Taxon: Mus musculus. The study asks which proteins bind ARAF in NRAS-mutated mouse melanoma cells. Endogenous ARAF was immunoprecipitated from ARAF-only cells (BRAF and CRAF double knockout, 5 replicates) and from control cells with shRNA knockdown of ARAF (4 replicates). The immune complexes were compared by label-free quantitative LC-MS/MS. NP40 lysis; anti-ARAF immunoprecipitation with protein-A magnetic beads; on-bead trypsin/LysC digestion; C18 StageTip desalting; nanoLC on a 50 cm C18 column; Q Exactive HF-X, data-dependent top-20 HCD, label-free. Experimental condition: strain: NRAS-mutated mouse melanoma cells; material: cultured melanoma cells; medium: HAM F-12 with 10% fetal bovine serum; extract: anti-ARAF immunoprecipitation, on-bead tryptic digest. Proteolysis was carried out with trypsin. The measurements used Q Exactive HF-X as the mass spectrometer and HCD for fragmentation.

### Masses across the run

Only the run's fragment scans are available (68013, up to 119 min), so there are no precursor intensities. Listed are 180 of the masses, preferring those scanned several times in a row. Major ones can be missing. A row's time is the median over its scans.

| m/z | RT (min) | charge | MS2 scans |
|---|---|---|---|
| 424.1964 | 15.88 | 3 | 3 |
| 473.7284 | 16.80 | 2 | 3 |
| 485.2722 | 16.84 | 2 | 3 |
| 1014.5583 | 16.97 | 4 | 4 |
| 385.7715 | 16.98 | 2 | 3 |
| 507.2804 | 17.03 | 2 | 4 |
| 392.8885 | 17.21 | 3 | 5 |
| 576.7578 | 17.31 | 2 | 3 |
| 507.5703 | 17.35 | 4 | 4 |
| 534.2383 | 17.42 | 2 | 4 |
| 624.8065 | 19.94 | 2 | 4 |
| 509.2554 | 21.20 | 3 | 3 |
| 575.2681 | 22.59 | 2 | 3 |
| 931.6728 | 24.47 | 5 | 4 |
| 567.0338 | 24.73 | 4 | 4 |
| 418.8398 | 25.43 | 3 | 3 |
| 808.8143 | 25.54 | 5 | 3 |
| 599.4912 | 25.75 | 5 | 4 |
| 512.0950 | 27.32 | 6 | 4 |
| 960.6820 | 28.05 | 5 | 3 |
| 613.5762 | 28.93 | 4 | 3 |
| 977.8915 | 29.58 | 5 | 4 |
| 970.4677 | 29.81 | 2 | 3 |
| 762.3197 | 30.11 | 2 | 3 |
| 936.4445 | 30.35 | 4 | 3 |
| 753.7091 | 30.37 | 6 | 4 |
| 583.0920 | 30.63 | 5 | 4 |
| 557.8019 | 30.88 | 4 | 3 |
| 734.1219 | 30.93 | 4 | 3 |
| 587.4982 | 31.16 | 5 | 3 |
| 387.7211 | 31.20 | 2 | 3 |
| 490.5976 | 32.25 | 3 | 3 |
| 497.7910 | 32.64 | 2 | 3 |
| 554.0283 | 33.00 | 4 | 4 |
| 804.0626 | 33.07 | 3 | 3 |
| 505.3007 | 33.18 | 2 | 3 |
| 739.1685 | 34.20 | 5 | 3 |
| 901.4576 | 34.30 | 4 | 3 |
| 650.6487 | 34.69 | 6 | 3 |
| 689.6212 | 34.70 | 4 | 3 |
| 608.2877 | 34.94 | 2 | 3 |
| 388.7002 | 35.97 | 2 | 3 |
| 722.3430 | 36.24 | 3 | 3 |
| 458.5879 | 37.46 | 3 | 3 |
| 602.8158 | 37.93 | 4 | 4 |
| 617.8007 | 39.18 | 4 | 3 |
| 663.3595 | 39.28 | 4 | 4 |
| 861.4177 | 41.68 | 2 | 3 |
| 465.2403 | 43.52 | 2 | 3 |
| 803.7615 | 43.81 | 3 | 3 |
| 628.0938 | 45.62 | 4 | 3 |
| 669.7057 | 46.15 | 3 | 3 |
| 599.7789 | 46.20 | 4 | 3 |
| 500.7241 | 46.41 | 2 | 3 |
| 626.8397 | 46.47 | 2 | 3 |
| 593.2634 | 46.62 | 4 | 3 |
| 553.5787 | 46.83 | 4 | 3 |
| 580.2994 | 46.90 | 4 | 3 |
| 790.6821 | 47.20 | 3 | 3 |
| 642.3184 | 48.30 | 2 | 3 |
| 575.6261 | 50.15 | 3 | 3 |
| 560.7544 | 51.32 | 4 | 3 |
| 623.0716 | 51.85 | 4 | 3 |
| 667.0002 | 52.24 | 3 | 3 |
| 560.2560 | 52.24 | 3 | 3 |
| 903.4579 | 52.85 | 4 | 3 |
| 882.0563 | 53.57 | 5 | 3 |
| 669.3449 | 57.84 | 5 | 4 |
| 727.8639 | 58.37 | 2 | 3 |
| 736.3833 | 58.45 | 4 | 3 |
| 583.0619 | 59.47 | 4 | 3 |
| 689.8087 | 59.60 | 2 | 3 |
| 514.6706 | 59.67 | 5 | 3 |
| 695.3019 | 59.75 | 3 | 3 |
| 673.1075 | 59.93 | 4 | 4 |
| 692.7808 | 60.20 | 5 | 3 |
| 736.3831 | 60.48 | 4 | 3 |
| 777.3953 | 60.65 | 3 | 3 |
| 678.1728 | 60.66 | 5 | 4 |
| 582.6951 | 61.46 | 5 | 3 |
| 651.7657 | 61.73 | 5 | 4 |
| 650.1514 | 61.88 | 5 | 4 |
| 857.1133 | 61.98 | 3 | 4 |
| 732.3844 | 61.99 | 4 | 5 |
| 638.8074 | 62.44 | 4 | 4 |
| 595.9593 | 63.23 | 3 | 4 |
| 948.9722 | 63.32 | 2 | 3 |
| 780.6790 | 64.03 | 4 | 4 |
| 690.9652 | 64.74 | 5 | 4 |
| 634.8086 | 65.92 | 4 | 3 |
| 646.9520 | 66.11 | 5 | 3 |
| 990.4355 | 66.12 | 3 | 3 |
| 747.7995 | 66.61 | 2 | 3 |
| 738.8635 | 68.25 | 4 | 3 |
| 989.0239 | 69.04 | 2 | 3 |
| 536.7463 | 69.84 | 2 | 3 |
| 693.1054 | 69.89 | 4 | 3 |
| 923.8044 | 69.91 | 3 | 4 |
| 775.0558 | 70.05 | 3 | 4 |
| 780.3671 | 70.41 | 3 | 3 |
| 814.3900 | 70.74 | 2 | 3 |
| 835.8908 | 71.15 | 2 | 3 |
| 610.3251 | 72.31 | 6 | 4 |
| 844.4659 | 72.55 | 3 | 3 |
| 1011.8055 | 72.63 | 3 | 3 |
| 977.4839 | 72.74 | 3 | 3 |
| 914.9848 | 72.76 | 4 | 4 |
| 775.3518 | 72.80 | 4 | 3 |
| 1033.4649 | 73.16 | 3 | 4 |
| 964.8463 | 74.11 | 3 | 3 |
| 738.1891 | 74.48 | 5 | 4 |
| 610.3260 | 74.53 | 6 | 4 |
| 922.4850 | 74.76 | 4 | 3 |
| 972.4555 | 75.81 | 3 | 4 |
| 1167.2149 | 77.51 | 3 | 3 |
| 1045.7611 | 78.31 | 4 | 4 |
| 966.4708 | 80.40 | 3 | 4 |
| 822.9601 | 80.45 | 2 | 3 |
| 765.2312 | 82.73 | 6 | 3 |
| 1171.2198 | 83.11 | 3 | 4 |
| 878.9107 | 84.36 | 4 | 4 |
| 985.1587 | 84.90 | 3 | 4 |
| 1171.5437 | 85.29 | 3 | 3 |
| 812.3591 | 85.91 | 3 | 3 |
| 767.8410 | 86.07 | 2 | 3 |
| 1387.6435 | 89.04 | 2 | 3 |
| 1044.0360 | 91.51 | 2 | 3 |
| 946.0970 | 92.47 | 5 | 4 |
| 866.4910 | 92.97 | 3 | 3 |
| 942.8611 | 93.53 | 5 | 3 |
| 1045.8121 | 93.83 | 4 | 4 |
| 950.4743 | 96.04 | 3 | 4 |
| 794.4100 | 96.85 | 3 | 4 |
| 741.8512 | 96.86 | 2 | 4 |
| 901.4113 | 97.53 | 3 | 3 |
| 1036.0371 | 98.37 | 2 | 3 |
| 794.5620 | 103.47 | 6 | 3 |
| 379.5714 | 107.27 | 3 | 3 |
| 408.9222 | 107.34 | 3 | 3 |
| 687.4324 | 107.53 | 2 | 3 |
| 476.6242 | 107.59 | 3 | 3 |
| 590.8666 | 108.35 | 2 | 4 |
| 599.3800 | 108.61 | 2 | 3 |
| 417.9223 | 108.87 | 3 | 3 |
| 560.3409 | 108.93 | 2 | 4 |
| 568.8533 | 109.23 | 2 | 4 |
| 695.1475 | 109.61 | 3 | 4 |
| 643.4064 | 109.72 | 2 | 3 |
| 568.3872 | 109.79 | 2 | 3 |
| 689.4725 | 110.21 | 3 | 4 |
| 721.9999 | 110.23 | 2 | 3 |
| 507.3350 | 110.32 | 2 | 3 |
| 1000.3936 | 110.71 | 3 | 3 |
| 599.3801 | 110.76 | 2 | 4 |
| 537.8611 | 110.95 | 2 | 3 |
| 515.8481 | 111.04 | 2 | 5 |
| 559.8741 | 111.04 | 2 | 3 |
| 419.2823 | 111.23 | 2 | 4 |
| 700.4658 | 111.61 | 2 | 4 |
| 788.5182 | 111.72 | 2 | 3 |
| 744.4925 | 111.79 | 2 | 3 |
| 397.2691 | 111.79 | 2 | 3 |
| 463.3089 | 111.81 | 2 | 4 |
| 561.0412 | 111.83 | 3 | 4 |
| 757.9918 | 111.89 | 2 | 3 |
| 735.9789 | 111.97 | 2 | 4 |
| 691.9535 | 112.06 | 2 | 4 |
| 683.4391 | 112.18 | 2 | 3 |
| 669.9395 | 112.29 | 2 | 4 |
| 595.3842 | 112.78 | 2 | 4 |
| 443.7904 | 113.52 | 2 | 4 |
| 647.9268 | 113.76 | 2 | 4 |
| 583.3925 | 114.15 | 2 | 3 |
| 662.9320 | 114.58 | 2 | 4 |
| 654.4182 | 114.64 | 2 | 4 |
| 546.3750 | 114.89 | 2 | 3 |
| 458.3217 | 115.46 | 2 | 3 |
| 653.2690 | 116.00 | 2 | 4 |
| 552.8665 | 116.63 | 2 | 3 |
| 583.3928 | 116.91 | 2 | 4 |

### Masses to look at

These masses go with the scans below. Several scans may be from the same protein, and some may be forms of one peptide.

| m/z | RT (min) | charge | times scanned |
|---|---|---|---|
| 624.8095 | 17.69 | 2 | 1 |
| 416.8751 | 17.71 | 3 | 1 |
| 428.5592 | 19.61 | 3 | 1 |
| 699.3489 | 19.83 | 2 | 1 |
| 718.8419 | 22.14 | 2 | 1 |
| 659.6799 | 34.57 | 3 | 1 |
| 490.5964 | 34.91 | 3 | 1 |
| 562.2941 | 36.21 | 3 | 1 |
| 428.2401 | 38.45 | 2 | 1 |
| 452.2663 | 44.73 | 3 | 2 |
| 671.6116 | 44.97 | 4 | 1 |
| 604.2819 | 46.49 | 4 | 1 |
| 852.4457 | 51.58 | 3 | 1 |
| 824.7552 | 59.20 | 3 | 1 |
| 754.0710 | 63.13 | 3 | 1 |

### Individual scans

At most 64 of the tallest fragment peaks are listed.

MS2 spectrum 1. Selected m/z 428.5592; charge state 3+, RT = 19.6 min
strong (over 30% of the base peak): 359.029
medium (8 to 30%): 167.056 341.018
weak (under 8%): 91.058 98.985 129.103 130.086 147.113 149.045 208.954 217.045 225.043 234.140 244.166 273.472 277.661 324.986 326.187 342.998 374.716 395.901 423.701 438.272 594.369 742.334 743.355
First choice: RRTAS(ph)PPPPPK
Confidence in the match: 80%
Competing matches: RRT(ph)ASPPPPPK 5%
The doubt is over which residue is modified.
Assigned peaks (best match): y1-H2O at 129.10, y1-NH3 at 130.09, y1 at 147.11, y2 at 244.17, b5-H3PO4++ at 277.66, b6-H3PO4++ at 326.19, b7-H3PO4++ at 374.72, precursor-H3PO4+++ at 395.90, b7++ at 423.70, y4 at 438.27

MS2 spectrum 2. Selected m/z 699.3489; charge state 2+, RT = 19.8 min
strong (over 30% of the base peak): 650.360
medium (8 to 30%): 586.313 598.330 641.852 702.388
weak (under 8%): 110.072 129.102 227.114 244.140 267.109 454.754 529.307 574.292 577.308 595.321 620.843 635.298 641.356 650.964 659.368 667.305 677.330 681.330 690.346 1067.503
First choice: SRVSVS(ph)PGRTSGK
Confidence in the match: 90%
Assigned peaks: y1-H2O at 129.10, b2-NH3 at 227.11, b2 at 244.14, b9-H3PO4++ at 454.75, b5 at 529.31, b12-H3PO4++ at 577.31, b6-H3PO4 at 598.33, precursor-H3PO4++ at 650.36, precursor-H2O++ at 690.35, y7 at 702.39

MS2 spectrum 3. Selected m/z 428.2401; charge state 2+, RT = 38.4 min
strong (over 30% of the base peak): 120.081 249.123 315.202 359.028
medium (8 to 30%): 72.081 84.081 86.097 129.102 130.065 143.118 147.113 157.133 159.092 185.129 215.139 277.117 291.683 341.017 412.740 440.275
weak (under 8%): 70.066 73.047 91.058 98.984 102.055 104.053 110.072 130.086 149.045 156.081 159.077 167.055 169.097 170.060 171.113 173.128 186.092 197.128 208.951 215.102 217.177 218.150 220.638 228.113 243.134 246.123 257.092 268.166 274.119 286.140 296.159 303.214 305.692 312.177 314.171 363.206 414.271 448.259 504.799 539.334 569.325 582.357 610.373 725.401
First choice: WSPAVPAK
Confidence in the match: 98%
Assigned peaks: imm. P at 70.07, imm. V at 72.08, imm. K-NH3 at 84.08, y1-H2O at 129.10, y1-NH3 at 130.09, y1 at 147.11, imm. W at 159.09, y2 at 218.15, a2 at 246.12, b2 at 274.12, y6++ at 291.68, y3 at 315.20, y4 at 414.27, y6 at 582.36

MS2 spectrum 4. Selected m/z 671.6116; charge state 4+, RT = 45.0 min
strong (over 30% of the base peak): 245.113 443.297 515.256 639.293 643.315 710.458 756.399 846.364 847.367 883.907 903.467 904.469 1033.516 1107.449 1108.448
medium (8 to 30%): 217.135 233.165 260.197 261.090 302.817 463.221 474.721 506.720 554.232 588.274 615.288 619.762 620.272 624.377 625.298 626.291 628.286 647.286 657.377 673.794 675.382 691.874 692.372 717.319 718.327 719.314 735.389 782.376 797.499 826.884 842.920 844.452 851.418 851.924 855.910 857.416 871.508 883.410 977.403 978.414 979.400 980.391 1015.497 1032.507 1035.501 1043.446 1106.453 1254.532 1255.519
First choice: KPPAPPSPVQSQSPSTNWSPAVPAKK
Confidence in the match: 90%
Assigned peaks: y4 at 443.30, b7-H2O at 657.38, b7 at 675.38, y13++ at 691.87, y13++ isotope at 692.37, y7 at 710.46, y14++ at 735.39, y8 at 797.50, b9 at 871.51
Likely co-fragmented peptide: KPM(ox)SQEEMEFIQRGGPE (3+, m/z 670.31): y2 at 245.11, y5 at 515.26, y6 at 643.32, b6 at 717.32, y7 at 756.40, b7 at 846.36, y8 at 903.47, b8 at 977.40, y9 at 1032.51, b9 at 1106.45

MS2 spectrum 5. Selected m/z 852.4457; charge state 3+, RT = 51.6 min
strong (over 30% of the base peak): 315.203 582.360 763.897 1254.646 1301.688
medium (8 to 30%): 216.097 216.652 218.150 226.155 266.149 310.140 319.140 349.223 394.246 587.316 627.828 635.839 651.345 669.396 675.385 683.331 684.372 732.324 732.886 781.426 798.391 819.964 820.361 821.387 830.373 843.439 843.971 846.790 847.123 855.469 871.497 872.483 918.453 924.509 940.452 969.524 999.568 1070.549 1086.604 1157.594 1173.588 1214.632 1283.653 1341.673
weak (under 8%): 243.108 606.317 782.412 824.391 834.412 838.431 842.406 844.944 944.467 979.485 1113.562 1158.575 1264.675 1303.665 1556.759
Relative to scan 4, this peptide measures about 128.10 Da lighter. Recurring here: that scan's b7 and b9. Shifted by that mass, divided by the ion's charge: that scan's y4 to 315.20 (y3 here), y7 to 582.36 (y6 here), y8 to 669.40 (y7 here), y13++ to 627.83 (y12++ here).
First choice: KPPAPPSPVQSQSPSTNWSPAVPAK
Confidence in the match: 99%
Assigned peaks: internal QS at 216.10, y2 at 218.15, b2 at 226.16, internal PPA at 266.15, y3 at 315.20, b4 at 394.25, y6 at 582.36, y12++ at 627.83, b13++ at 651.35, y7 at 669.40, b7 at 675.39, y16-NH3++ at 834.41, y8-NH3 at 838.43, b17-NH3++ at 842.41, y8 at 855.47, b9 at 871.50, y9 at 969.52, b10 at 999.57, y10 at 1070.55, b11 at 1086.60, y11 at 1157.59, b12 at 1214.63, y12 at 1254.65, b13-H2O at 1283.65, b13 at 1301.69, y13 at 1341.67, y15 at 1556.76

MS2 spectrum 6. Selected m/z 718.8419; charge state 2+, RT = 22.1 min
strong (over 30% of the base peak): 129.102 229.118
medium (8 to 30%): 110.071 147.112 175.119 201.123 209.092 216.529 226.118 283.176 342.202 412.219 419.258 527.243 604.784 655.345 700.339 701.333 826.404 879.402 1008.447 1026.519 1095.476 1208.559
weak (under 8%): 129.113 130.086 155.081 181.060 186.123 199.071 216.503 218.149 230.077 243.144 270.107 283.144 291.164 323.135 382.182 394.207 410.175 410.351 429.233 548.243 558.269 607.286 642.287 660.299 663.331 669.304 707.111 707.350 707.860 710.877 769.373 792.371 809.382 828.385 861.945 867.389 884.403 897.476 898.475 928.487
First choice: VELSESEEDKGSK
Confidence in the match: 99%
Assigned peaks: y1-H2O at 129.10, y1-NH3 at 130.09, y1 at 147.11, a2 at 201.12, b2 at 229.12, y3 at 291.16, b3 at 342.20, y4 at 419.26, b4 at 429.23, y10++ at 548.24, y11++ at 604.78, y12-H2O++ at 660.30, y6 at 663.33, y12++ at 669.30, y7 at 792.37, y8 at 879.40, y9 at 1008.45, y10 at 1095.48, y11 at 1208.56

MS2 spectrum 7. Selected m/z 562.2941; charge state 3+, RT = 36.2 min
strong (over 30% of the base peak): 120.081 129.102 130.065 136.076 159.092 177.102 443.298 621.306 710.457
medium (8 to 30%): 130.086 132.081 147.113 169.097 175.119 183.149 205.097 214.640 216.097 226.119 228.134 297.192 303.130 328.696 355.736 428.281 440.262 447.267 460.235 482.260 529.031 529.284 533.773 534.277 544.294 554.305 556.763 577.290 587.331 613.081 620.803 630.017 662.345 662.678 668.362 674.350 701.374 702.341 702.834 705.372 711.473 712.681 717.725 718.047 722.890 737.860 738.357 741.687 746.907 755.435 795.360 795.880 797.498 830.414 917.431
First choice: SQSPSTNWSPAVPAKK
Confidence in the match: 85%
Assigned peaks: y1-H2O at 129.10, y1-NH3 at 130.09, y1 at 147.11, imm. W at 159.09, b2 at 216.10, b3 at 303.13, y7++ at 355.74, y4 at 443.30, y7 at 710.46

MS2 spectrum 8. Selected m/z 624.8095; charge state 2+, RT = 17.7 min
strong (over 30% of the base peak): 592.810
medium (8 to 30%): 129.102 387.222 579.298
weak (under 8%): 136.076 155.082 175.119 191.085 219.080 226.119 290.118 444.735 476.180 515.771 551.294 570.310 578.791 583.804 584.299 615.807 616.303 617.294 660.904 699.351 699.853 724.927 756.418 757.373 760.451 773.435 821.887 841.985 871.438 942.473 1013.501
First choice: M(ox)AAADSVQQRR
Confidence in the match: 99%
Assigned peaks: b2-CH4SO at 155.08, y1 at 175.12, a2 at 191.09, b2 at 219.08, b3-CH4SO at 226.12, b3 at 290.12, y6++ at 387.22, y7++ at 444.74, b5 at 476.18, y9++ at 515.77, y10++ at 551.29, y4-NH3 at 570.31, precursor-CH4SO++ at 592.81, precursor-H2O++ at 615.81, precursor-NH3++ at 616.30, y6-NH3 at 756.42, y6 at 773.44, y7-NH3 at 871.44, y8-NH3 at 942.47, y9-NH3 at 1013.50

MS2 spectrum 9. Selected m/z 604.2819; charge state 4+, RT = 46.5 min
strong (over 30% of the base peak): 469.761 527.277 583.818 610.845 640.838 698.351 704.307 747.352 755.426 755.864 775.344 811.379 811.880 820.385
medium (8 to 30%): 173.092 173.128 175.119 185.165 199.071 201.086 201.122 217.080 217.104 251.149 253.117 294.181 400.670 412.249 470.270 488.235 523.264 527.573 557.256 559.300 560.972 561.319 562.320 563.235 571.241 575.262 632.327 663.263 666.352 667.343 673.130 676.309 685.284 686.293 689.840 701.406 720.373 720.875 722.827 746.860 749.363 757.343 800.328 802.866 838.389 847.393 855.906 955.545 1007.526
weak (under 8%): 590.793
First choice: KETESEAEDDNLDDLERHLR
Confidence in the match: 99%
Assigned peaks: internal EA-CO at 173.09, y1 at 175.12, internal ES-H2O at 199.07, internal EA at 201.09, internal ES at 217.08, internal HL at 251.15, y6++ at 412.25, y7++ at 469.76, b4 at 488.24, y8++ at 527.28, b5-H2O at 557.26, b5 at 575.26, y9++ at 583.82, y10-NH3++ at 632.33, y10++ at 640.84, a6 at 676.31, b6-H2O at 686.29, y11-NH3++ at 689.84, y11++ at 698.35, b6 at 704.31, y12-H2O++ at 746.86, y12-NH3++ at 747.35, y12++ at 755.86, b7-H2O at 757.34, b7 at 775.34, y13-H2O++ at 811.38, y13-NH3++ at 811.88, y13++ at 820.39, y14-NH3++ at 847.39, y14++ at 855.91

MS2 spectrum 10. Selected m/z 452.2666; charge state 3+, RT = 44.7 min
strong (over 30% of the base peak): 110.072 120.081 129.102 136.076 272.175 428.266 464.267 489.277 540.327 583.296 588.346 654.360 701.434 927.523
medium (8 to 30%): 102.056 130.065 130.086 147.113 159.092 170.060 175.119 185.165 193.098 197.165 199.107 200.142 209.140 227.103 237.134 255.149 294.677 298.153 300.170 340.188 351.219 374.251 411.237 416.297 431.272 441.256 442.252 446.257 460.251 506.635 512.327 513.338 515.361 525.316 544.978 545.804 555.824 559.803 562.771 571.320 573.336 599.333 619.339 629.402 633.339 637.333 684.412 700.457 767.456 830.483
First choice: KWLPELVDRAK
Confidence in the match: 99%
Assigned peaks: imm. E at 102.06, y1-H2O at 129.10, y1-NH3 at 130.09, y1 at 147.11, imm. W at 159.09, internal PE-CO at 199.11, internal PE at 227.10, internal WL-CO at 272.18, y5++ at 294.68, b2-NH3 at 298.15, internal WL at 300.17, internal LPE at 340.19, y6++ at 351.22, y3 at 374.25, b3-NH3 at 411.24, b3 at 428.27, precursor-H2O+++ at 446.26, y8++ at 464.27, y4 at 489.28, b4 at 525.32, y5-NH3 at 571.32, y5 at 588.35, b5-NH3 at 637.33, b5 at 654.36, y6 at 701.43, y8 at 927.52

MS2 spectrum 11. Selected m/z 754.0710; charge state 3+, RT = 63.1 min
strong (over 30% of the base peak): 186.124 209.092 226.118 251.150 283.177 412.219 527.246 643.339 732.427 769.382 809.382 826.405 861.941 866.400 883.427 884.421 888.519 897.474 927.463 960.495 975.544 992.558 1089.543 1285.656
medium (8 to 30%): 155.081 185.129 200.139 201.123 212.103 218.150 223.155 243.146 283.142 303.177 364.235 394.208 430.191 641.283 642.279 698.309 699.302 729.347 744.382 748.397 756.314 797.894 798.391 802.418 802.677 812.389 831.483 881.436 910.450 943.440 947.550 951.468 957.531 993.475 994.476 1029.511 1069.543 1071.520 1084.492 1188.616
First choice: MRIIAFVGSPVEDNEKDLVK
Confidence in the match: 90%
Assigned peaks: b3++ at 201.12, y11++ at 643.34, b6 at 732.43, precursor-NH3+++ at 748.40, b7 at 831.48, b8 at 888.52, a9 at 947.55, b17++ at 951.47, b9-H2O at 957.53, y8 at 960.50, b9 at 975.54, y9-H2O at 1071.52, y9 at 1089.54, y10 at 1188.62, y11 at 1285.66

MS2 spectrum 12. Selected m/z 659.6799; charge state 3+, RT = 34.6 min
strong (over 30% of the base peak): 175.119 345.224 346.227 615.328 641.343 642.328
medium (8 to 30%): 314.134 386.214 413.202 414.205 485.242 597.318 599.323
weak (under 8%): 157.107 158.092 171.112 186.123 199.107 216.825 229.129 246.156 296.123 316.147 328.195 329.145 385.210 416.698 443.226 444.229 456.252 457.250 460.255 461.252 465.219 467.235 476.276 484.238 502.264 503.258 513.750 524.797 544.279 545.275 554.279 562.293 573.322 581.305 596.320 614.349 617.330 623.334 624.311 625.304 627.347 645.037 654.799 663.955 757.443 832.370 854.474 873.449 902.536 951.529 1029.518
First choice: RRS(ph)PSPAPPPPPPPPPPR
Confidence in the match: 15%
Competing matches: RRSPS(ph)PAPPPPPPPPPPR 15%
The doubt is over which residue is modified.
Assigned peaks (best match): b2++ at 157.11, y1-NH3 at 158.09, y1 at 175.12, b7++ at 416.70, b8++ at 465.22, y9++ at 476.28, b9++ at 513.75, y10++ at 524.80, y11++ at 573.32, y7 at 757.44, b7 at 832.37, y8 at 854.47, y9 at 951.53

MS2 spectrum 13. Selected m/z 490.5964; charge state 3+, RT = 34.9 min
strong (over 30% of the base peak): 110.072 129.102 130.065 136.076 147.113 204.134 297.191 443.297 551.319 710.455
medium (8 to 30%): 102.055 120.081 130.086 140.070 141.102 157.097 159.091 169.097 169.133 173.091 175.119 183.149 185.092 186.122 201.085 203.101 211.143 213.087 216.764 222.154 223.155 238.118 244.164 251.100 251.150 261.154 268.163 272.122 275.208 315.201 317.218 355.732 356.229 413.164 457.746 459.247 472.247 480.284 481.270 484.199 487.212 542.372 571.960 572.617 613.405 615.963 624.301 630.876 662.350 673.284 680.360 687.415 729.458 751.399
Compared with scan 7, this peptide measures about 215.09 Da lighter. Recurring here: that scan's y1, y4, y7 and y7++.
First choice: SPSTNWSPAVPAKK
Confidence in the match: 99%
Assigned peaks: y1-H2O at 129.10, y1-NH3 at 130.09, y1 at 147.11, a2 at 157.10, imm. W at 159.09, b2 at 185.09, y4++ at 222.15, internal PAV at 268.16, b3 at 272.12, y2 at 275.21, internal PAK at 297.19, y7++ at 355.73, y4 at 443.30, b5 at 487.21, y5 at 542.37, y6 at 613.41, b13++ at 662.35, b6 at 673.28, y7 at 710.46

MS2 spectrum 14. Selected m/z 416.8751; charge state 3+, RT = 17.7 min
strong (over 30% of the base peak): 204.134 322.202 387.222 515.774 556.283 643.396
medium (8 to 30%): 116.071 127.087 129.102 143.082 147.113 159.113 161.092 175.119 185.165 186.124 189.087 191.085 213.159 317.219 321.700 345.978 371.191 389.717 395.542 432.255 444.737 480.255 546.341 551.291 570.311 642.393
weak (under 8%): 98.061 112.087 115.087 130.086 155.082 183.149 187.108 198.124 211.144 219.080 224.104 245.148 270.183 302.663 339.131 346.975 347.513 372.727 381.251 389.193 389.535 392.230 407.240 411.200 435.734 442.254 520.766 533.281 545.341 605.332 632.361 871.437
The same neutral mass as scan 8, at another charge and at about the same time. The peaks in common include that scan's b2, y1, y6++, y7++, y9++ and y10++.
First choice: M(ox)AAADSVQQRR
Confidence in the match: 99%
Assigned peaks: imm. R-NH3 at 112.09, b2-CH4SO at 155.08, y1 at 175.12, a2 at 191.09, b2 at 219.08, y6++ at 387.22, precursor-CH4SO+++ at 395.54, precursor-NH3+++ at 411.20, y7-H2O++ at 435.73, y3-NH3 at 442.25, y7++ at 444.74, y8++ at 480.26, y9++ at 515.77, y10++ at 551.29, y4-NH3 at 570.31, y7-NH3 at 871.44

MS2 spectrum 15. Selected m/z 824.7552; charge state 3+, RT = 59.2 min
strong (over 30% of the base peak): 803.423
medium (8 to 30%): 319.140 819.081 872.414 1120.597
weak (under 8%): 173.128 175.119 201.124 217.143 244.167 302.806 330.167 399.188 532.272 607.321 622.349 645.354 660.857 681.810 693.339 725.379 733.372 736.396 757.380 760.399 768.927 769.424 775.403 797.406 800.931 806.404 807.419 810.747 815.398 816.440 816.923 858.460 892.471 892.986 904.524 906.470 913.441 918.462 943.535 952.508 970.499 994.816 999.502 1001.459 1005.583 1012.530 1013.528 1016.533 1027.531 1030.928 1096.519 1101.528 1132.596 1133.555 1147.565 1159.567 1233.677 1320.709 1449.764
First choice: RAGELTEDEVERVITIM(ox)QNPR
Confidence in the match: 90%
Assigned peaks: y1 at 175.12, y10++ at 622.35, b12++ at 693.34, y12++ at 736.40, b7 at 757.38, y13-CH4SO++ at 768.93, y13++ at 800.93, precursor-CH4SO+++ at 803.42, precursor-NH3+++ at 819.08, b8 at 872.41, b16++ at 906.47, y8-H2O at 970.50, b9 at 1001.46

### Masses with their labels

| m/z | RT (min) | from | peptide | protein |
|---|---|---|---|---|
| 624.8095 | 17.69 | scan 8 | M(ox)AAADSVQQRR | Srrm1 |
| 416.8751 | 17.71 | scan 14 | M(ox)AAADSVQQRR | Srrm1 |
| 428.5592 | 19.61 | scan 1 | RRTAS(ph)PPPPPK (site uncertain) | Srrm1 |
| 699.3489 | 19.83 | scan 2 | SRVSVS(ph)PGRTSGK | Srrm1 |
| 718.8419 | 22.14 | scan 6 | VELSESEEDKGSK | Srrm1 |
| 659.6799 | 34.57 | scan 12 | RRS(ph)PSPAPPPPPPPPPPR (only a guess) | Srrm1, if the peptide is right |
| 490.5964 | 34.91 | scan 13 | SPSTNWSPAVPAKK | Srrm1 |
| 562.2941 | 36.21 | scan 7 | SQSPSTNWSPAVPAKK | Srrm1 |
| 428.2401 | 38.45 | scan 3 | WSPAVPAK | Srrm1 |
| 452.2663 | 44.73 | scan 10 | KWLPELVDRAK | Aldh6a1 |
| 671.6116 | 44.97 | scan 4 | KPPAPPSPVQSQSPSTNWSPAVPAKK | Srrm1 |
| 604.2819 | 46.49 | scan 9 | KETESEAEDDNLDDLERHLR | Srrm1 |
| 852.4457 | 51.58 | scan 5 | KPPAPPSPVQSQSPSTNWSPAVPAK | Srrm1 |
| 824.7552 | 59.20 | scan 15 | RAGELTEDEVERVITIM(ox)QNPR | Rps18 |
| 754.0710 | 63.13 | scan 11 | MRIIAFVGSPVEDNEKDLVK | Psmd4 |

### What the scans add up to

- Scans 1, 2, 3, 4, 5, 6, 7, 8, 9, 13 and 14: 10 peptides of Serine/arginine repetitive matrix protein 1 (Srrm1, Q52KI8). These scans cover residues 424-436, 458-481, 631-641, 804-829 and 911-930 of its 946 residues. Scan 12 may belong here too.